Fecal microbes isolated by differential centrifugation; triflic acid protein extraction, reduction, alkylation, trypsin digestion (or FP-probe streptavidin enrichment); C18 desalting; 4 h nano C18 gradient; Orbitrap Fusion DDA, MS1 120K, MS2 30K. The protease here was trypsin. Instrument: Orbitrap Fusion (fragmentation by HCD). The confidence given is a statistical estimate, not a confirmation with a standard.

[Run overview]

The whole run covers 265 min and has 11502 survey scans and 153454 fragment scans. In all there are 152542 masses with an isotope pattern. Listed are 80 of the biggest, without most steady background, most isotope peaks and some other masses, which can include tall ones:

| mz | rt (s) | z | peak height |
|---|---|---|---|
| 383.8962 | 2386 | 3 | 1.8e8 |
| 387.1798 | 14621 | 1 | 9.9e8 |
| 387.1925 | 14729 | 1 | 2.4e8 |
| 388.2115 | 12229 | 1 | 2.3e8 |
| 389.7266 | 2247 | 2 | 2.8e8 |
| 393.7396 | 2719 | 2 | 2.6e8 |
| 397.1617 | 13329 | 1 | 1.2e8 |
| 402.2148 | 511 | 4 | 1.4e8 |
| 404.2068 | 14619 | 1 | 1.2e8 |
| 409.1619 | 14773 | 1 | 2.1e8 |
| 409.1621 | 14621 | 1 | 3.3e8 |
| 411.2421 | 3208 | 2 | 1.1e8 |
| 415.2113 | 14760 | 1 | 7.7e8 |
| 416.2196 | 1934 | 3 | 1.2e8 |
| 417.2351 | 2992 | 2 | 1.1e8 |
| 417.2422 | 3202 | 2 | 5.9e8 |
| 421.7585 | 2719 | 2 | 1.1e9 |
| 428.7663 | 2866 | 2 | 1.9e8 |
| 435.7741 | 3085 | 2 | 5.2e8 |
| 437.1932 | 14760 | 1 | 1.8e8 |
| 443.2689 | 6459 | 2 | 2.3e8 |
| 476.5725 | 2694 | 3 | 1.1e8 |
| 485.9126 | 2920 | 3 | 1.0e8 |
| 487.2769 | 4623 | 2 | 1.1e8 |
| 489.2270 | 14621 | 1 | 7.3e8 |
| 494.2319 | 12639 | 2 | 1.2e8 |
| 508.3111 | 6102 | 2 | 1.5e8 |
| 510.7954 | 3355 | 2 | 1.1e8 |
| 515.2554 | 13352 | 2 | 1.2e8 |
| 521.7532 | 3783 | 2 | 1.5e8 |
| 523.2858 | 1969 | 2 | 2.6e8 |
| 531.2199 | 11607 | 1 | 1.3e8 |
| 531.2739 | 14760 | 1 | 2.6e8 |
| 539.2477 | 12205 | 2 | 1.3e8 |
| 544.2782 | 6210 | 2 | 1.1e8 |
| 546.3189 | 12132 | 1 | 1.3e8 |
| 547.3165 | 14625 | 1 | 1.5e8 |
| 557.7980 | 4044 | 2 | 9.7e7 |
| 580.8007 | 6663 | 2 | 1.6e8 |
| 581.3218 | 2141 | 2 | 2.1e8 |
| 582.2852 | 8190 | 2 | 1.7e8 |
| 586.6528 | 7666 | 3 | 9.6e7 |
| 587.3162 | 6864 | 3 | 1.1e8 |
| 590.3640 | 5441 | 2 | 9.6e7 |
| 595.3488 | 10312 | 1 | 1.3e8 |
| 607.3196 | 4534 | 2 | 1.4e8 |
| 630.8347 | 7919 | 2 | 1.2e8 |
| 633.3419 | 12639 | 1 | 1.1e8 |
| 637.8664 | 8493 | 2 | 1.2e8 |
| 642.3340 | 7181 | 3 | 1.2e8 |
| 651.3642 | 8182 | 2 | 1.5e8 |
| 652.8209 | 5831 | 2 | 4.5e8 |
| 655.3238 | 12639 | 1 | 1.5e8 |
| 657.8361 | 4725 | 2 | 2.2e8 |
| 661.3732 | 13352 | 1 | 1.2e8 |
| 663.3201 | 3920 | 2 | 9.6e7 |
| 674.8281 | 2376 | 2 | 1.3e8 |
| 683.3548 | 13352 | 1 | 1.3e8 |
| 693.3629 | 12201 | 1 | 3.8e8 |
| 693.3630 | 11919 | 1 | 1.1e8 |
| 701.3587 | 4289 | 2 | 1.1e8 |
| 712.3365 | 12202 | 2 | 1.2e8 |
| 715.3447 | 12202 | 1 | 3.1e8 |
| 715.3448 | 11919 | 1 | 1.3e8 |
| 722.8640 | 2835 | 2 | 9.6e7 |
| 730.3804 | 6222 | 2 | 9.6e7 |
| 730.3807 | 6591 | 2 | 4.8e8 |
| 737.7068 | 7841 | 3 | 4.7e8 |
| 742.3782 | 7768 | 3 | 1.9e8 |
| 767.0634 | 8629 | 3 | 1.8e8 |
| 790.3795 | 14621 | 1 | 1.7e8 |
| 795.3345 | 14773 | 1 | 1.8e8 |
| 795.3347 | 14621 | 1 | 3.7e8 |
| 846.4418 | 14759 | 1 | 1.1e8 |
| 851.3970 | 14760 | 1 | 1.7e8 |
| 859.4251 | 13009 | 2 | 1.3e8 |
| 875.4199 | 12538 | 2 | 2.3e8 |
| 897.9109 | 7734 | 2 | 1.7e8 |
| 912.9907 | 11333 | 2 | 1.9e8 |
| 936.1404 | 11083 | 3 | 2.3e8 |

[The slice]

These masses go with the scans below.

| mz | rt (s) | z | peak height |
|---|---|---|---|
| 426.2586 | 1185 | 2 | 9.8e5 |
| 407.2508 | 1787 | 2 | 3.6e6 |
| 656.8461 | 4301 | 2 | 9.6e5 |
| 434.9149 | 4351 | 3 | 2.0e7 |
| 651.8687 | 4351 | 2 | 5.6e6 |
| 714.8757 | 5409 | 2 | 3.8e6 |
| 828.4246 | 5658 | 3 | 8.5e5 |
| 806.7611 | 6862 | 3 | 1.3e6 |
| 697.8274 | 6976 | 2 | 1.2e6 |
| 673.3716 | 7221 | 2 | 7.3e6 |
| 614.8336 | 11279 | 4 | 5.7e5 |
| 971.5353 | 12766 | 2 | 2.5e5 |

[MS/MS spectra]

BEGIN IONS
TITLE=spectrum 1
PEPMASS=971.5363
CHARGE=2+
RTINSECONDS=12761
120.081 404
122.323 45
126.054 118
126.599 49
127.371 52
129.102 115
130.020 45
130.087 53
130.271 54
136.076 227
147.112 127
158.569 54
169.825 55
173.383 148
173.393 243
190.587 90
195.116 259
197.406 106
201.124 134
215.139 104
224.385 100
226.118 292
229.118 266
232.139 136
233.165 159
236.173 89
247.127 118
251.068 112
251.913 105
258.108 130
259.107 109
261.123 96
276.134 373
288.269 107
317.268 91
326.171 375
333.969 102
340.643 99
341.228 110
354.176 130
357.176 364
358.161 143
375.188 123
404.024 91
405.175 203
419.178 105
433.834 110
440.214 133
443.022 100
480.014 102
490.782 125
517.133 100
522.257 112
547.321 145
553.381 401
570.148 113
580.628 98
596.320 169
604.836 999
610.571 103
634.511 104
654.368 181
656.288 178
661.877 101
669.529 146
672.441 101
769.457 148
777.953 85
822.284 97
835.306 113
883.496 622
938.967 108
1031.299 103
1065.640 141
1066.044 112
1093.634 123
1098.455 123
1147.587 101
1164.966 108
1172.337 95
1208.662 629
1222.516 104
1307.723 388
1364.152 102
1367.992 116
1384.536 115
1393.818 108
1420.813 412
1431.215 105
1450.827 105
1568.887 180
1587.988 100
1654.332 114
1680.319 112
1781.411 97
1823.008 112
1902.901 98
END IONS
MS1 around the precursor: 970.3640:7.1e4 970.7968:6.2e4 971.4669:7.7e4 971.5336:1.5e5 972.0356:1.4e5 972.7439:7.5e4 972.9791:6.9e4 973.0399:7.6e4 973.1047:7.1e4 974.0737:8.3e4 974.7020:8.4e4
Putative peptide: RLALVSENPLDVLFQEV
Certainty: secure, 99%
Annotation:
120.081,immonium F
229.118,y2-H2O
247.127,y2
326.171,internal PLD
341.228,b3
357.176,y3-H2O
358.161,y3-NH3
375.188,y3
405.175,internal FQE
440.214,internal NPLD
490.782,b9++
522.257,y4
547.321,b10++
553.381,b5
596.320,b11-NH3++
604.836,b11++
654.368,b12++
769.457,b7
883.496,b8
1065.640,a10
1093.634,b10
1208.662,b11
1307.723,b12
1420.813,b13

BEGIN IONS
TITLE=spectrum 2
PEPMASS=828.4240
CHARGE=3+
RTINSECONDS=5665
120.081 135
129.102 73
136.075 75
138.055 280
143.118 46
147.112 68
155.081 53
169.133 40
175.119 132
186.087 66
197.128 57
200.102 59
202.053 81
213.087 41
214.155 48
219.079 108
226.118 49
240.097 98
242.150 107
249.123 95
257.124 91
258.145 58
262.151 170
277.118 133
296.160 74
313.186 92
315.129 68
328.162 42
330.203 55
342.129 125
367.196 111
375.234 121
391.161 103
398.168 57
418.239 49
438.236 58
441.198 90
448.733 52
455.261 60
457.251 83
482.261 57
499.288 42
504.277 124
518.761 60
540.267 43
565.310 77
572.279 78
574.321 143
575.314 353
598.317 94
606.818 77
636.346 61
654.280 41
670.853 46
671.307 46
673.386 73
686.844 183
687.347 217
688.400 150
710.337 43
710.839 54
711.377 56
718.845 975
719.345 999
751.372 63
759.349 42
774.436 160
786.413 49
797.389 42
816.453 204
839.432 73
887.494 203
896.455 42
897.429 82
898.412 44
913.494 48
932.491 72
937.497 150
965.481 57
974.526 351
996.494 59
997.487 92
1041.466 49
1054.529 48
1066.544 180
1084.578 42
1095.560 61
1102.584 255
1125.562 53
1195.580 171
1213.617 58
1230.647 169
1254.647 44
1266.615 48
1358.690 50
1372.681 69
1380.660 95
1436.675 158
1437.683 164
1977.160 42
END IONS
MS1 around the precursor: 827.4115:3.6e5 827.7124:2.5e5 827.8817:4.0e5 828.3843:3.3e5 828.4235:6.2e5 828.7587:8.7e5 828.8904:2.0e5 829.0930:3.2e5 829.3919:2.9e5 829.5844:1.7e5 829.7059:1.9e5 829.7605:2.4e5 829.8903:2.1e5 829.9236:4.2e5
Putative peptide: QLAAAQQQGSAAQQQSAQIAELSR
Certainty: secure, 99%
Annotation:
175.119,y1
214.155,a2
242.150,b2
262.151,y2
296.160,b3-NH3
313.186,b3
328.162,internal AQQ
367.196,b4-NH3
375.234,y3
438.236,b5-NH3
455.261,b5
504.277,y4
565.310,b6-H2O
575.314,y5
606.818,y11-H2O++
670.853,y12-H2O++
688.400,y6
711.377,b7
816.453,y7
839.432,b8
887.494,y8
896.455,b9
965.481,b10-H2O
974.526,y9
1054.529,b11
1084.578,y10-H2O
1102.584,y10
1125.562,b12
1213.617,y11-NH3
1230.647,y11
1358.690,y12
Probable co-eluting peptide: FENAEEYTVGQEIK/2 at m/z 828.89, with y1 147.112, b2 277.118, b3 391.161, y5 574.321, y6 673.386, y7 774.436, y8 937.497, y9 1066.544, y10 1195.580, y11 1266.615, y12 1380.660

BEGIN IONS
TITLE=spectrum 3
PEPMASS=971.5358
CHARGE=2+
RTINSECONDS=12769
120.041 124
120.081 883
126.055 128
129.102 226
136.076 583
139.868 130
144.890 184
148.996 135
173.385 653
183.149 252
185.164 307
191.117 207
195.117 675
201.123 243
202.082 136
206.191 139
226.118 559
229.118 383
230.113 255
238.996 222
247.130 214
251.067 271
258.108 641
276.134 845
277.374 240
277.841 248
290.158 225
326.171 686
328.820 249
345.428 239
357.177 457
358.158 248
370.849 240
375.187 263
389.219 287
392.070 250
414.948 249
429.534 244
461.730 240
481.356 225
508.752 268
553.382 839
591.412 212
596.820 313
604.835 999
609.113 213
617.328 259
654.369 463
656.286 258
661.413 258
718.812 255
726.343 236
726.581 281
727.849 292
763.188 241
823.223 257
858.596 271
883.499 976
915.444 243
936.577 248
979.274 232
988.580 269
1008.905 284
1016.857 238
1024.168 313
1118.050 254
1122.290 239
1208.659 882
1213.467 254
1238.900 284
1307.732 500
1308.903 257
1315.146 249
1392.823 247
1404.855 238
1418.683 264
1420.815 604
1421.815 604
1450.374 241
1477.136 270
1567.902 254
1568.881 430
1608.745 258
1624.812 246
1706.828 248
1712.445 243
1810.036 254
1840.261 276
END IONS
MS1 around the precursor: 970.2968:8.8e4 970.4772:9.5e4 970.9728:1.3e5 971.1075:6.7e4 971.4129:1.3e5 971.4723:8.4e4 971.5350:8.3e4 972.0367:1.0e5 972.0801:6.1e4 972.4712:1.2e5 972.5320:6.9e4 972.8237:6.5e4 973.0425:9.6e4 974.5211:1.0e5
The same precursor as scan 1 and at about the same time. Recurring here: that scan's b8, b11, b11++, b12, b12++, b13, y2 and y3.
Putative peptide: RLALVSENPLDVLFQEV
Certainty: probable, 90%
Annotation:
120.081,immonium F
229.118,y2-H2O
247.130,y2
326.171,internal PLD
357.177,y3-H2O
358.158,y3-NH3
375.187,y3
389.219,internal LFQ
553.382,b5
604.835,b11++
617.328,y5-H2O
654.369,b12++
883.499,b8
1208.659,b11
1307.732,b12
1392.823,a13
1420.815,b13
1421.815,b13 13C

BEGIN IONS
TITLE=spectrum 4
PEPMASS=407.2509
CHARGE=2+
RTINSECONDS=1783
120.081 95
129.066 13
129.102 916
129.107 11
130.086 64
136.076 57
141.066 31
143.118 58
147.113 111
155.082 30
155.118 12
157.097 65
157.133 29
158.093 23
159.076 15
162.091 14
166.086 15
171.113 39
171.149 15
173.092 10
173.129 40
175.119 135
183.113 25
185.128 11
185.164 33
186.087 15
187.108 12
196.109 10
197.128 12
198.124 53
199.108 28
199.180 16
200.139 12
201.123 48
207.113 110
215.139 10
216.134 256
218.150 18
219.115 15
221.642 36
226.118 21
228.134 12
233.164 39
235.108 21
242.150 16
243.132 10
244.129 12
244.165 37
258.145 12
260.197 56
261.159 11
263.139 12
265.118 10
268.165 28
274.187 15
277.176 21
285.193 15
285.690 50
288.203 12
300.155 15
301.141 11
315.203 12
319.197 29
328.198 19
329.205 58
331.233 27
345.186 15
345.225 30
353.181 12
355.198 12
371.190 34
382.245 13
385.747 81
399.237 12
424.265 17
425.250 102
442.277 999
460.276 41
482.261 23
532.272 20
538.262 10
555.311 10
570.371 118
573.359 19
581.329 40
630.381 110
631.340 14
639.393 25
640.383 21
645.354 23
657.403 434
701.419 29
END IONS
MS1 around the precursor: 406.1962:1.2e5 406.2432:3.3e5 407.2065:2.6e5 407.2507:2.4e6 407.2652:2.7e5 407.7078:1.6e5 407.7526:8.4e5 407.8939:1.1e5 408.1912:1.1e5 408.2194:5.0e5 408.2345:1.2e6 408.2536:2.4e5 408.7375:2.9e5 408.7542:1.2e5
Putative peptide: (+43.01)-ISKPGLR
Certainty: probable, 85%
Annotation:
129.102,a1
143.118,internal GL-CO
155.082,internal PG
157.097,b1
158.093,y1-NH3
171.113,internal GL
175.119,y1
216.134,a2
221.642,y4++
226.118,b2-H2O
244.129,b2
268.165,internal PGL
277.176,y5-NH3++
285.690,y5++
288.203,y2
328.198,y3-NH3
329.205,y6++
345.225,y3
355.198,b3-NH3
424.265,y4-H2O
425.250,y4-NH3
442.277,y4
570.371,y5
640.383,y6-NH3
657.403,y6

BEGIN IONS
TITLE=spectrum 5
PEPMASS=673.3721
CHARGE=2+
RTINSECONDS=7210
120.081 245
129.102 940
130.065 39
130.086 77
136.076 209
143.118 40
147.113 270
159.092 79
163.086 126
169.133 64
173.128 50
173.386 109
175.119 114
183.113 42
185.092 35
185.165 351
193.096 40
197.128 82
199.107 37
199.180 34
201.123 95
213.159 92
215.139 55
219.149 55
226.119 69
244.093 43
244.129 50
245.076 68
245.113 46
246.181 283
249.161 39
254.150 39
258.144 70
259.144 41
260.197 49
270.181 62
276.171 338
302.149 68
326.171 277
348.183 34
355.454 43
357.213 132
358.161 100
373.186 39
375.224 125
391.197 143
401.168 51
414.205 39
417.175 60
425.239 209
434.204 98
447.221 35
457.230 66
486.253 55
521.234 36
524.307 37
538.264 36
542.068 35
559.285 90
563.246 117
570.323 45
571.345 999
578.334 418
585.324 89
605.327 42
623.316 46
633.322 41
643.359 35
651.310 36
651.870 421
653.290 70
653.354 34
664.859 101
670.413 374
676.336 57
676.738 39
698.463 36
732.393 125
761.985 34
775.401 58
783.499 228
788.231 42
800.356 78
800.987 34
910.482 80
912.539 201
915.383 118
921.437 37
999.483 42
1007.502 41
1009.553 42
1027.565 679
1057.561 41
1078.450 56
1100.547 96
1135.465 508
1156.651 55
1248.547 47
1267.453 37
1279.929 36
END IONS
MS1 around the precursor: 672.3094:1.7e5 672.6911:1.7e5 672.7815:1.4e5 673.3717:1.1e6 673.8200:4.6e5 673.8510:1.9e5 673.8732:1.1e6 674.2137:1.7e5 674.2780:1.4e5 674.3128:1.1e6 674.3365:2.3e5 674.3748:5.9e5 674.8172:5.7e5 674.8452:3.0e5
Putative peptide: (+43.01)-FKDEIVPVEVK
Certainty: probable, 85%
Annotation:
120.081,immonium F
129.102,y1-H2O
130.086,y1-NH3
147.113,y1
163.086,a1
169.133,internal VP-CO
185.165,internal IV-CO
197.128,internal VP
213.159,internal IV
244.129,internal KD
245.076,internal DE
246.181,y2
302.149,b2-NH3
326.171,internal PVE
357.213,y3-H2O
358.161,internal DEI
375.224,y3
417.175,b3-NH3
425.239,internal VPVE
434.204,b3
457.230,internal DEIV
486.253,internal KDEI
563.246,b4
571.345,y5
578.334,y10++
664.859,prec-NH3++
670.413,y6
676.336,b5
775.401,b6
783.499,y7
912.539,y8
1009.553,y9-H2O
1027.565,y9

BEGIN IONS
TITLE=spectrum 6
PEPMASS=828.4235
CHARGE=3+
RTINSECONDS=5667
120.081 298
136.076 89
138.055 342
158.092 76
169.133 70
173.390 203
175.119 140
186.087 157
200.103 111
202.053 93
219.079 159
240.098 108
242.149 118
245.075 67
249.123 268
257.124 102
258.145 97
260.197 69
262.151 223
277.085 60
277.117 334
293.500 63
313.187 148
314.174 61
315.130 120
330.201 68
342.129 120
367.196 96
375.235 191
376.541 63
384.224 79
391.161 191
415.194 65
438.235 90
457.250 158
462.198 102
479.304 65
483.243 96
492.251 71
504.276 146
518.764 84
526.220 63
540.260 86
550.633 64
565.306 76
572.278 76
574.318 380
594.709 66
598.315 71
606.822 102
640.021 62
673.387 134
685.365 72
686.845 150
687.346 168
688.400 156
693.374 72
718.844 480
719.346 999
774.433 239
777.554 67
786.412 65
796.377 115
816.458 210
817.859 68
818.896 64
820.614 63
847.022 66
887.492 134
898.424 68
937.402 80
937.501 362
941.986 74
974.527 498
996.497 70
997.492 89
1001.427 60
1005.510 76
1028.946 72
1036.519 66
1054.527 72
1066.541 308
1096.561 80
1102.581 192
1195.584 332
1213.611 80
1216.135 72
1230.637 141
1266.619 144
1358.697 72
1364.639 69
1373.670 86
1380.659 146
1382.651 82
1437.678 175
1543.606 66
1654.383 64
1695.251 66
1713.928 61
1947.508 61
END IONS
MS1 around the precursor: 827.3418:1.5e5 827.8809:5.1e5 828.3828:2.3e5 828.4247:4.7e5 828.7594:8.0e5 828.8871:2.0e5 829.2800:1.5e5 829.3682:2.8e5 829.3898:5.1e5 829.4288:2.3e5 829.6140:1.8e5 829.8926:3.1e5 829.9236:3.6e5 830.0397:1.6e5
Same precursor as scan 2 and at about the same time. The peaks in common include that scan's y4, y6, y7, y8, y9, y10, y11 and y12.
Putative peptide: QLAAAQQQGSAAQQQSAQIAELSR
Certainty: secure, 99%
Annotation:
158.092,y1-NH3
175.119,y1
242.149,b2
262.151,y2
313.187,b3
367.196,b4-NH3
375.235,y3
384.224,b4
415.194,internal QQSA
438.235,b5-NH3
504.276,y4
565.306,b6-H2O
606.822,y11-H2O++
688.400,y6
693.374,b7-H2O
816.458,y7
887.492,y8
974.527,y9
1036.519,b11-H2O
1054.527,b11
1102.581,y10
1213.611,y11-NH3
1230.637,y11
1358.697,y12
Probable co-eluting peptide: FENAEEYTVGQEIK/2 at m/z 828.89, with y2 260.197, b2 277.117, b3 391.161, b4 462.198, y5 574.318, y6 673.387, y7 774.433, y8 937.501, y9 1066.541, y10 1195.584, y11 1266.619, y12 1380.659

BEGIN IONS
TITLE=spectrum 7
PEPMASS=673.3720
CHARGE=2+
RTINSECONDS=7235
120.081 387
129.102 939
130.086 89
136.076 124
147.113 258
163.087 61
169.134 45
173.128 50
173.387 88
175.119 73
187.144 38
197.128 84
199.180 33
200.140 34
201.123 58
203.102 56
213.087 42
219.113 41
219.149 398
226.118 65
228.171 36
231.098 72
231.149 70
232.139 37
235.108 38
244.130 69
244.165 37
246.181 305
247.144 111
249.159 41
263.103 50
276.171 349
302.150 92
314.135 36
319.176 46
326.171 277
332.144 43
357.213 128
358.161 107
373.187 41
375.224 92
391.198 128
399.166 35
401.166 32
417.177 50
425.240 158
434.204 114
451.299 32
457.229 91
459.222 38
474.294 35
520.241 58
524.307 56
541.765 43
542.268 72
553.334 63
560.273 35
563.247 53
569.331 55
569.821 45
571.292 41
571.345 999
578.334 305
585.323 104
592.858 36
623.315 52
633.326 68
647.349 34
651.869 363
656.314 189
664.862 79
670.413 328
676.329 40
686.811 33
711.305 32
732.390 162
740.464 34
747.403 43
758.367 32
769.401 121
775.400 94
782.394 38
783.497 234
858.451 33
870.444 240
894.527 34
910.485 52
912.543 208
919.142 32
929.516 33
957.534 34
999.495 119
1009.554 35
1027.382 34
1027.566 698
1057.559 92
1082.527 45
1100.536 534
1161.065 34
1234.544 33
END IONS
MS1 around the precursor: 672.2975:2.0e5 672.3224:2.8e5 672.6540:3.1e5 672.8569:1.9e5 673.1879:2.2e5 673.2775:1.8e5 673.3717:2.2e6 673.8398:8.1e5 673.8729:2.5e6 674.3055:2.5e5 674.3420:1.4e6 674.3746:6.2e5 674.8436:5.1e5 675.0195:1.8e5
The same precursor as scan 5 and at about the same time. Shared peaks include scan 5's y2, y3, y5, y6, y7, y8, y9 and y10++.
Putative peptide: (+43.01)-FKDEIVPVEVK
Certainty: probable, 90%
Annotation:
120.081,immonium F
129.102,y1-H2O
130.086,y1-NH3
147.113,y1
163.087,a1
169.134,internal VP-CO
197.128,internal VP
228.171,y2-H2O
244.130,internal KD
246.181,y2
302.150,b2-NH3
319.176,b2
326.171,internal PVE
357.213,y3-H2O
358.161,internal DEI
375.224,y3
417.177,b3-NH3
425.240,internal VPVE
434.204,b3
457.229,internal DEIV
474.294,y4
542.268,b9-NH3++
553.334,y5-H2O
563.247,b4
569.331,y10-H2O++
569.821,y10-NH3++
571.345,y5
578.334,y10++
664.862,prec-NH3++
670.413,y6
676.329,b5
747.403,a6
758.367,b6-NH3
775.400,b6
783.497,y7
894.527,y8-H2O
912.543,y8
1009.554,y9-H2O
1027.566,y9

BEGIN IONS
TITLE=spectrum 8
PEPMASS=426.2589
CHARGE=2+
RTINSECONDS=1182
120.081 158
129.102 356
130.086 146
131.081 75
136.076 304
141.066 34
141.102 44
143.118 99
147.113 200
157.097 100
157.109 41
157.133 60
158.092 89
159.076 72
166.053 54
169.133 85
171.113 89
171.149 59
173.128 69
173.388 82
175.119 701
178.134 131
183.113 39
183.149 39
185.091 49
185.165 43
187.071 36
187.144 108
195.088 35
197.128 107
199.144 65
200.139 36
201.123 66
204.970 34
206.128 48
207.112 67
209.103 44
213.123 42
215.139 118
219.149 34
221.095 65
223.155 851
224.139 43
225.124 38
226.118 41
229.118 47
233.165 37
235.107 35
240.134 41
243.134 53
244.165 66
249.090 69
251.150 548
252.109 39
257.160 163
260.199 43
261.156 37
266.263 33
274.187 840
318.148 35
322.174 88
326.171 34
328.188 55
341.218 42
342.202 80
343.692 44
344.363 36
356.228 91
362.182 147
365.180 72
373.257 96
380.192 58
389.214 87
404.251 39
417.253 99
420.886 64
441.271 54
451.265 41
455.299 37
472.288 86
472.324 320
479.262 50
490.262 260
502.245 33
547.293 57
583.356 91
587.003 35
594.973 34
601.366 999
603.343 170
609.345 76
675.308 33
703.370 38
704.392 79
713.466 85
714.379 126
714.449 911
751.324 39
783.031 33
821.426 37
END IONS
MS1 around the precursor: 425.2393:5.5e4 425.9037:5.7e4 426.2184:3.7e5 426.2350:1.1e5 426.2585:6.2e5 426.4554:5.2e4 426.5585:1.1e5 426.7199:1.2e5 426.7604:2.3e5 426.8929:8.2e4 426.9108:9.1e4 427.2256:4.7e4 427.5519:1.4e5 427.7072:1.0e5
Putative peptide: HLEVVVR
Certainty: secure, 99%
Annotation:
157.109,y1-H2O
158.092,y1-NH3
171.149,internal VV-CO
175.119,y1
199.144,internal VV
201.123,internal EV-CO
215.139,internal LE-CO
223.155,a2
225.124,internal LE-H2O
229.118,internal EV
240.134,b4++
243.134,internal LE
251.150,b2
257.160,y2-NH3
274.187,y2
328.188,internal EVV
342.202,internal LEV
356.228,y3-NH3
362.182,b3-H2O
373.257,y3
380.192,b3
417.253,prec-H2O++
441.271,internal LEVV
451.265,a4
455.299,y4-NH3
472.324,y4
479.262,b4
583.356,y5-H2O
601.366,y5
714.449,y6

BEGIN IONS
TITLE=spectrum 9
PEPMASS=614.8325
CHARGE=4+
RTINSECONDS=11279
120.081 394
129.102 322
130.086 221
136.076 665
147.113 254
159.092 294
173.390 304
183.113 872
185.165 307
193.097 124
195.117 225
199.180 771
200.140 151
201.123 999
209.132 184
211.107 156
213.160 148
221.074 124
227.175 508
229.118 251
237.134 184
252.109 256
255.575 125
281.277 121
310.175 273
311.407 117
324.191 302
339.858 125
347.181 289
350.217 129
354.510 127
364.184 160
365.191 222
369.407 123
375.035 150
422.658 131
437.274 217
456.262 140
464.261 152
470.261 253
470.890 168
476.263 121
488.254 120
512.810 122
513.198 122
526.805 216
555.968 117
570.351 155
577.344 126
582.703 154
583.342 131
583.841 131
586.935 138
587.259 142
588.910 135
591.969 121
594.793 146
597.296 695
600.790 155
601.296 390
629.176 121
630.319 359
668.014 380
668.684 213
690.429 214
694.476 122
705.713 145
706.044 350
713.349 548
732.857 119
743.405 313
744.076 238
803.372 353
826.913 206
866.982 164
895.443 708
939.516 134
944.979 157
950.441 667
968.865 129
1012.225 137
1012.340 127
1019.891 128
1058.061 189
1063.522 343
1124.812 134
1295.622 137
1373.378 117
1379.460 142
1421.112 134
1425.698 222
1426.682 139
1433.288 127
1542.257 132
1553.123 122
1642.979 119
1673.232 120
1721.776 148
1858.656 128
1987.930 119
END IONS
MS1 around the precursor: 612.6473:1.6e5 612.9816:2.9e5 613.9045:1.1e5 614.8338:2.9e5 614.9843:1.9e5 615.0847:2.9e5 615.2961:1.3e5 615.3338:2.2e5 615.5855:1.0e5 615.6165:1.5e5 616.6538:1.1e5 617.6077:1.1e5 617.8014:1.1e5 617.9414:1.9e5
Putative peptide: EVLLLVHNLPQHLFGYSWYK
Certainty: secure, 99%
Annotation:
120.081,immonium F
129.102,y1-H2O
130.086,y1-NH3
136.076,immonium Y
147.113,y1
159.092,immonium W
185.165,internal VL-CO
199.180,internal LL-CO
201.123,a2
211.107,b2-H2O
213.160,internal VL
227.175,internal LL
229.118,b2
237.134,internal VH
252.109,internal HN
310.175,y2
324.191,b3-H2O
350.217,internal LVH
365.191,internal HNL
437.274,b4-H2O
464.261,internal LVHN
476.263,internal LPQH
597.296,y14+++
600.790,y9++
630.319,y15+++
668.014,y16+++
705.713,y17+++
706.044,y17+++ 13C
713.349,y11++
743.405,y18+++
803.372,y6
826.913,y13++
895.443,y14++
944.979,y15++
950.441,y7
1058.061,y17++
1063.522,y8
1425.698,y11

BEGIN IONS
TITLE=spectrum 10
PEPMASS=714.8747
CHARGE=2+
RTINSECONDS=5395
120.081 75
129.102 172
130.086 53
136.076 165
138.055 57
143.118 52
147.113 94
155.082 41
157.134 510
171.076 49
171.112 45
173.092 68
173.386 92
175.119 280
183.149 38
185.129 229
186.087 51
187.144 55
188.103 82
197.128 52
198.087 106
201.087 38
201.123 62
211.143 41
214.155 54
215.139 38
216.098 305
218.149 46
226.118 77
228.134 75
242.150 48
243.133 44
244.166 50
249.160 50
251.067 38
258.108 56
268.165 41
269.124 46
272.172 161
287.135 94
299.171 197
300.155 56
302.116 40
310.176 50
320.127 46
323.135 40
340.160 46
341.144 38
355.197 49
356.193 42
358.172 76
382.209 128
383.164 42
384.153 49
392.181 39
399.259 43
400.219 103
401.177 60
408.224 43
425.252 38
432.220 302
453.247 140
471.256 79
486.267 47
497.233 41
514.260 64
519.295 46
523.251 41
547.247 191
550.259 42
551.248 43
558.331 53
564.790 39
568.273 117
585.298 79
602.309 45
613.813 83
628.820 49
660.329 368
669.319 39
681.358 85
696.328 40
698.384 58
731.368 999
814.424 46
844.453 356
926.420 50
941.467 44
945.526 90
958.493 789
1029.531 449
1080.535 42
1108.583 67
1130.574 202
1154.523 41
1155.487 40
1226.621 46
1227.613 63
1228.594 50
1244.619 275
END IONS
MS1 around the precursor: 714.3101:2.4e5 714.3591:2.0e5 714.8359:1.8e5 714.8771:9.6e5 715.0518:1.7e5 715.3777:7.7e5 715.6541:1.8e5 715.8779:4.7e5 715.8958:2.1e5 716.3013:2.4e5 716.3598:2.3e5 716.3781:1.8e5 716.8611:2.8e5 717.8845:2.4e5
Putative peptide: AINTANIALDAADR
Certainty: secure, 99%
Annotation:
155.082,internal TA-H2O
157.134,a2
173.092,internal TA
175.119,y1
185.129,b2
186.087,internal AN
188.103,internal NT-CO
198.087,internal NT-H2O
216.098,internal NT
228.134,internal IN
258.108,internal DAA
269.124,internal NTA-H2O
287.135,internal NTA
299.171,b3
300.155,internal ALD
382.209,b4-H2O
400.219,b4
401.177,internal NTAN
432.220,y4
453.247,b5-H2O
471.256,b5
547.247,y5
568.273,b6-NH3
585.298,b6
613.813,y12-H2O++
660.329,y6
681.358,b7-NH3
698.384,b7
731.368,y7
844.453,y8
941.467,y9-NH3
958.493,y9
1029.531,y10
1130.574,y11
1226.621,y12-H2O
1244.619,y12

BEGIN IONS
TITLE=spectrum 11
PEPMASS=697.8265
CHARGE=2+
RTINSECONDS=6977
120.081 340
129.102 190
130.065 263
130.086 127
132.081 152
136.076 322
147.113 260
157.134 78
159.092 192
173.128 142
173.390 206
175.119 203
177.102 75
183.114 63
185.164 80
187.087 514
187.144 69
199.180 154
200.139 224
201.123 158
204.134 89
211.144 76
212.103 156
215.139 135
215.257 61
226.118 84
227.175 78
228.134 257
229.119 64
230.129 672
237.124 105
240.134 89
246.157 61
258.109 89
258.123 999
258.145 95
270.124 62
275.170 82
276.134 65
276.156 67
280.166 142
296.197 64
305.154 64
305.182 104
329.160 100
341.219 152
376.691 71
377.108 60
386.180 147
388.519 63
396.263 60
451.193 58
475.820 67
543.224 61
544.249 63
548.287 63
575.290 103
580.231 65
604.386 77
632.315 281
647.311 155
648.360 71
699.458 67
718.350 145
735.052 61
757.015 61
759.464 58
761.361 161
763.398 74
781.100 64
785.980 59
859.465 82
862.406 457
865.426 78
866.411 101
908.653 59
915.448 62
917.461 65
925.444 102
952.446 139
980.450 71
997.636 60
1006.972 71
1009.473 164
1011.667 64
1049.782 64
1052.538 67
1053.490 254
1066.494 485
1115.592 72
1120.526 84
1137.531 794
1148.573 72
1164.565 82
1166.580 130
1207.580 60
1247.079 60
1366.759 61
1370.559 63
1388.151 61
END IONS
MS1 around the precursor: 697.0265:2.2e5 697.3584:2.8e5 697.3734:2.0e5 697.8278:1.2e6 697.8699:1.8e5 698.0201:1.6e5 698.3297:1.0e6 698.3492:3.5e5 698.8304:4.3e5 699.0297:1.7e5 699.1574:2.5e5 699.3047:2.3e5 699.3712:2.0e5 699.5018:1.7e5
Putative peptide: AWAGFTEGNWQK
Certainty: secure, 99%
Annotation:
120.081,immonium F
129.102,y1-H2O
130.086,y1-NH3
147.113,y1
159.092,immonium W
230.129,a2
258.123,b2
258.145,y2-NH3
275.170,y2
276.134,internal AGF
329.160,b3
386.180,b4
575.290,y4
632.315,y5
761.361,y6
862.406,y7
1009.473,y8
1066.494,y9
1137.531,y10

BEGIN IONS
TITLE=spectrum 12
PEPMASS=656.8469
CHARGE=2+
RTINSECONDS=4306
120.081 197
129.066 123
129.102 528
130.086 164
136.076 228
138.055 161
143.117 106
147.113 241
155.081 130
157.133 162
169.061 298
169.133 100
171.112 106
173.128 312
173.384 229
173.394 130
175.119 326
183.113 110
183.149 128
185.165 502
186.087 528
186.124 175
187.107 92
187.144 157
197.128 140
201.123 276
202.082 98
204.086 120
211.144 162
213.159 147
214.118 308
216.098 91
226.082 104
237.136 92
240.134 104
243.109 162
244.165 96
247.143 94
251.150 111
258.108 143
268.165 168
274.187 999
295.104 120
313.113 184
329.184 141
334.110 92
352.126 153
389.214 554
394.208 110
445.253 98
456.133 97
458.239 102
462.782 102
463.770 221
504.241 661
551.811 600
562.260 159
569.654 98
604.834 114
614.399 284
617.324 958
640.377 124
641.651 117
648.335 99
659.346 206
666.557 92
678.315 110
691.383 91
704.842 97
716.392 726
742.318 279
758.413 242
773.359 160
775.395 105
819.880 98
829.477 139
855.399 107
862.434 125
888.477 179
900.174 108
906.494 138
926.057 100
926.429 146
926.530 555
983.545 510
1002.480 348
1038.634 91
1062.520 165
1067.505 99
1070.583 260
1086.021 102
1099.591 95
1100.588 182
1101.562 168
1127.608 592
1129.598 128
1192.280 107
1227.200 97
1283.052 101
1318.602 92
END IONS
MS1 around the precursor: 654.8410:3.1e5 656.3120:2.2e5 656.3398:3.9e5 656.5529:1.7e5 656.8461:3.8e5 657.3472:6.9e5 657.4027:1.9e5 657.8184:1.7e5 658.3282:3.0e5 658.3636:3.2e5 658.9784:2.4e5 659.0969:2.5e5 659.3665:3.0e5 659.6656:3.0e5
Putative peptide: GQGSGPIVLDDVR
Certainty: secure, 99%
Annotation:
169.061,b2-NH3
175.119,y1
186.087,b2
202.082,internal GSG
226.082,b3-NH3
243.109,b3
268.165,internal GPI
274.187,y2
313.113,b4-NH3
389.214,y3
463.770,y8++
504.241,y4
617.324,y5
648.335,prec-NH3++
716.392,y6
829.477,y7
926.530,y8
983.545,y9
1070.583,y10
1127.608,y11

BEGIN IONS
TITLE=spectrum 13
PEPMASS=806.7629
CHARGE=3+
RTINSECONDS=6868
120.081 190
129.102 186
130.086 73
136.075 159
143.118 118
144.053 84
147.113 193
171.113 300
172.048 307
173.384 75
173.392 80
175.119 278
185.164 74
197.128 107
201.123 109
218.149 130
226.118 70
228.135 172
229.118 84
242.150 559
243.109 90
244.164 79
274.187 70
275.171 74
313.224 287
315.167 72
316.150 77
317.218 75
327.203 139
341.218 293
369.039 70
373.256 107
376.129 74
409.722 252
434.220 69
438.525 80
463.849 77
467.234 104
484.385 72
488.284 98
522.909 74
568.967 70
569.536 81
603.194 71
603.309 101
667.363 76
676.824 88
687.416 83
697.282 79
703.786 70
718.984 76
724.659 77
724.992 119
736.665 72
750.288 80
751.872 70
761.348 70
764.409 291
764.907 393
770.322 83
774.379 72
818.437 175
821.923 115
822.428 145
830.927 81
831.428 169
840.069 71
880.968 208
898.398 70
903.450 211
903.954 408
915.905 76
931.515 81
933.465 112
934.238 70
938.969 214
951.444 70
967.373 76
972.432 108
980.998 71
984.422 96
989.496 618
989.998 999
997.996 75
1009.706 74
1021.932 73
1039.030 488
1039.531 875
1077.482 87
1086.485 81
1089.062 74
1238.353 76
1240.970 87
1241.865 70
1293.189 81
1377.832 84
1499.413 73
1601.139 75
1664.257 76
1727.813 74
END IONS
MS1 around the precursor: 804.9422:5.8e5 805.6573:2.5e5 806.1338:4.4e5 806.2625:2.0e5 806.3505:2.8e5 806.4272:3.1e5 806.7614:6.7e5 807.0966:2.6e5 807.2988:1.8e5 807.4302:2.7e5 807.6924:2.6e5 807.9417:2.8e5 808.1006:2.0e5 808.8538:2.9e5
Putative peptide: LGAVVTAYDVRPASQGEVESLGAK at M+1
Certainty: secure, 99%
Annotation:
129.102,y1-H2O
130.086,y1-NH3
136.075,immonium Y
143.118,a2
147.113,y1
171.113,b2
201.123,y2-NH3
218.149,y2
228.135,internal GAV
242.150,b3
275.171,y3
313.224,a4
316.150,internal VES
327.203,internal GAVV
341.218,b4
764.409,y15++
764.907,b15++
821.923,y16++
822.428,y16++ 13C
903.450,y17++
903.954,y17++ 13C
938.969,y18++
989.496,y19++
989.998,y19++ 13C
1039.030,y20++
1039.531,y20++ 13C

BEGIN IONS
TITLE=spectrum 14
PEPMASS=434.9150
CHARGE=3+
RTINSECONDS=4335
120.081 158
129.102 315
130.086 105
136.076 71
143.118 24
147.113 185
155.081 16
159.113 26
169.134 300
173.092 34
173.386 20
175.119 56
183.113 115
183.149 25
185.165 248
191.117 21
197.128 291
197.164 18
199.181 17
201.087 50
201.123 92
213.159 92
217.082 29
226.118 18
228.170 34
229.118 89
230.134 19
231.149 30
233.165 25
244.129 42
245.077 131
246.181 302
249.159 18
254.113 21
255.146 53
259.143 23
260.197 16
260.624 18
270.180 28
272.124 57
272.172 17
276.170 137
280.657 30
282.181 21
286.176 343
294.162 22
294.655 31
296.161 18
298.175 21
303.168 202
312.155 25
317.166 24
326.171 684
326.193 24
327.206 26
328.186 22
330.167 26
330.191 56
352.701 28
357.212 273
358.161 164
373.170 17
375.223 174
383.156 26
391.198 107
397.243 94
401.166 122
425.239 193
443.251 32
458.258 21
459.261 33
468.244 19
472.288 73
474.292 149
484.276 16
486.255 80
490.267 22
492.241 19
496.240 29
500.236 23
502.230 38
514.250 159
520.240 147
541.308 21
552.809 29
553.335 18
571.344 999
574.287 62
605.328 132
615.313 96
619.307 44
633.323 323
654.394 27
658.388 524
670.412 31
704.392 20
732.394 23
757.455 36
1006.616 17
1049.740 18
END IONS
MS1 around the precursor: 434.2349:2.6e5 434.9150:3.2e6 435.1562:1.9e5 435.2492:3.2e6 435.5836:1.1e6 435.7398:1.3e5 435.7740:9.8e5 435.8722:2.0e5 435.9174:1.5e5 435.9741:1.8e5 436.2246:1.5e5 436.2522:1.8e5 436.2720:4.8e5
Compared with scan 7, this peptide measures about 43.01 Da lighter. Recurring here: scan 7's y1, y2, y3, y4, y5 and y6. Moved by the same mass: that scan's b2 to 276.170, b3 to 391.198, b4 to 520.240, b5 to 633.323, b6 to 732.394.
Putative peptide: FKDEIVPVEVK
Certainty: secure, 99%
Annotation:
120.081,immonium F
129.102,y1-H2O
130.086,y1-NH3
147.113,y1
228.170,y2-H2O
246.181,y2
259.143,b2-NH3
260.624,b4++
276.170,b2
286.176,y5++
317.166,b5++
326.171,internal PVE
328.186,internal VEV
357.212,y3-H2O
358.161,internal DEI
373.170,internal KDE
375.223,y3
391.198,b3
425.239,internal VPVE
474.292,y4
486.255,internal KDEI
502.230,b4-H2O
520.240,b4
553.335,y5-H2O
571.344,y5
605.328,a5
615.313,b5-H2O
633.323,b5
670.412,y6
732.394,b6

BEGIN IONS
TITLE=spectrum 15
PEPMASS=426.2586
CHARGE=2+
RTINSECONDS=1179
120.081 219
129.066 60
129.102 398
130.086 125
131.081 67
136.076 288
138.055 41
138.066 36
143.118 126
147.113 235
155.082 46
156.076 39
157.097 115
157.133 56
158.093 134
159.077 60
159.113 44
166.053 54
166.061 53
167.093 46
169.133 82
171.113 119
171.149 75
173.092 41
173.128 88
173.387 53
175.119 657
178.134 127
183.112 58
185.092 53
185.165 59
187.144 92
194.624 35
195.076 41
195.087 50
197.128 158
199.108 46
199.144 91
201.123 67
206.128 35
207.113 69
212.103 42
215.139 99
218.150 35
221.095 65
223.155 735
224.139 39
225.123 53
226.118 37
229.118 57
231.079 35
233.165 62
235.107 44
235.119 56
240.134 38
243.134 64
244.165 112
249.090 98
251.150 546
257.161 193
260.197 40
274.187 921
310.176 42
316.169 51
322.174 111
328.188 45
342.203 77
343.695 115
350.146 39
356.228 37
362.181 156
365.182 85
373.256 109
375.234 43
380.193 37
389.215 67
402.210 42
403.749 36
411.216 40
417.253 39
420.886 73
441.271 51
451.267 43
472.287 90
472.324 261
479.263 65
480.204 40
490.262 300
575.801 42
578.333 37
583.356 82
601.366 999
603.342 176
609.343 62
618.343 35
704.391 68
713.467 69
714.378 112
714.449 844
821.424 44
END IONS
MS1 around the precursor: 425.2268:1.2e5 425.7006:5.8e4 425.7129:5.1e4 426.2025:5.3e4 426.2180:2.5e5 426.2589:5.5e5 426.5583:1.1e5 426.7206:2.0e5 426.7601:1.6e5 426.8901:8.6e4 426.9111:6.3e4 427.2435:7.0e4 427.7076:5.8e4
The same precursor as scan 8 and at about the same time. Recurring here: scan 8's b4, b4++, y1, y2, y3, y4, y5 and y6.
Putative peptide: HLEVVVR
Certainty: secure, 99%
Annotation:
158.093,y1-NH3
171.149,internal VV-CO
175.119,y1
199.144,internal VV
201.123,internal EV-CO
215.139,internal LE-CO
223.155,a2
225.123,internal LE-H2O
229.118,internal EV
240.134,b4++
243.134,internal LE
251.150,b2
257.161,y2-NH3
274.187,y2
310.176,internal EVV-H2O
328.188,internal EVV
342.203,internal LEV
356.228,y3-NH3
362.181,b3-H2O
373.256,y3
380.193,b3
417.253,prec-H2O++
441.271,internal LEVV
451.267,a4
472.324,y4
479.263,b4
578.333,b5
583.356,y5-H2O
601.366,y5
714.449,y6

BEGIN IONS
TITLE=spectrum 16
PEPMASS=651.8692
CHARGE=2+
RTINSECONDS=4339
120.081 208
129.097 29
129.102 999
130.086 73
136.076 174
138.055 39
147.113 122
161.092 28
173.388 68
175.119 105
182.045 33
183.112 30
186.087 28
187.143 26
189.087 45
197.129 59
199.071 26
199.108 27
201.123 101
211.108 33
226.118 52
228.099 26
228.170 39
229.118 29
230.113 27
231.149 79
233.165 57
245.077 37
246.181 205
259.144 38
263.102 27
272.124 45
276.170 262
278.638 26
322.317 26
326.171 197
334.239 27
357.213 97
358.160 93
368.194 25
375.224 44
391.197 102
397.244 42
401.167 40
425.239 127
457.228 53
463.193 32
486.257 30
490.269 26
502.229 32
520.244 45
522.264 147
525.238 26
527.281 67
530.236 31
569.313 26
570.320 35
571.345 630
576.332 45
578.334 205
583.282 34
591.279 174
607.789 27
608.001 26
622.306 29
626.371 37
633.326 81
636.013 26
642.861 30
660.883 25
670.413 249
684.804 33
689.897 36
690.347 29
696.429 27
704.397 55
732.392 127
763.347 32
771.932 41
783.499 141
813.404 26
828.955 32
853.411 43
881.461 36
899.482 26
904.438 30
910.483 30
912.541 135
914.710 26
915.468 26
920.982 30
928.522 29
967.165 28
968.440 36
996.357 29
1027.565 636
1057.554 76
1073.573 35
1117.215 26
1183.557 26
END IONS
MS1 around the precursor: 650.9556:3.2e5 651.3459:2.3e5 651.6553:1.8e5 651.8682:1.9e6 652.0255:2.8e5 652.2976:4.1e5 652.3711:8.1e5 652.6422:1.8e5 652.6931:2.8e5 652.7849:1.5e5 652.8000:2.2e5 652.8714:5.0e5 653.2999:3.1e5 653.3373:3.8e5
The same neutral mass as scan 14, at another charge and at about the same time. Shared peaks include scan 14's b4, b5, b6, y1, y2, y3, y5 and y6.
Putative peptide: FKDEIVPVEVK
Certainty: secure, 99%
Annotation:
120.081,immonium F
129.102,y1-H2O
130.086,y1-NH3
147.113,y1
197.129,internal VP
201.123,internal VE-CO
211.108,internal VE-H2O
228.170,y2-H2O
229.118,internal VE
245.077,internal DE
246.181,y2
259.144,b2-NH3
276.170,b2
326.171,internal PVE
357.213,y3-H2O
358.160,internal DEI
375.224,y3
391.197,b3
425.239,internal VPVE
457.228,internal DEIV
486.257,internal KDEI
502.229,b4-H2O
520.244,b4
571.345,y5
578.334,y10++
633.326,b5
642.861,prec-H2O++
670.413,y6
704.397,a6
732.392,b6
783.499,y7
912.541,y8
928.522,b8
1027.565,y9
1057.554,b9

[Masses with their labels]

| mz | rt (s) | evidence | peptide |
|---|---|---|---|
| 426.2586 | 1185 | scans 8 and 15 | HLEVVVR |
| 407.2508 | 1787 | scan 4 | (+43.01)-ISKPGLR |
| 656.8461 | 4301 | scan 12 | GQGSGPIVLDDVR |
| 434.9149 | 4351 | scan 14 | FKDEIVPVEVK |
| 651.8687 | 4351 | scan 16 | FKDEIVPVEVK |
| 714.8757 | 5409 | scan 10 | AINTANIALDAADR |
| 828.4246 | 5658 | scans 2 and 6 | QLAAAQQQGSAAQQQSAQIAELSR |
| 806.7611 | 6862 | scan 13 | LGAVVTAYDVRPASQGEVESLGAK at M+1 |
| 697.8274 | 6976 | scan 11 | AWAGFTEGNWQK |
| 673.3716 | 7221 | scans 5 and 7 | (+43.01)-FKDEIVPVEVK |
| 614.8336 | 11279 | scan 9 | EVLLLVHNLPQHLFGYSWYK |
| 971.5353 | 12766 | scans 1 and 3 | RLALVSENPLDVLFQEV |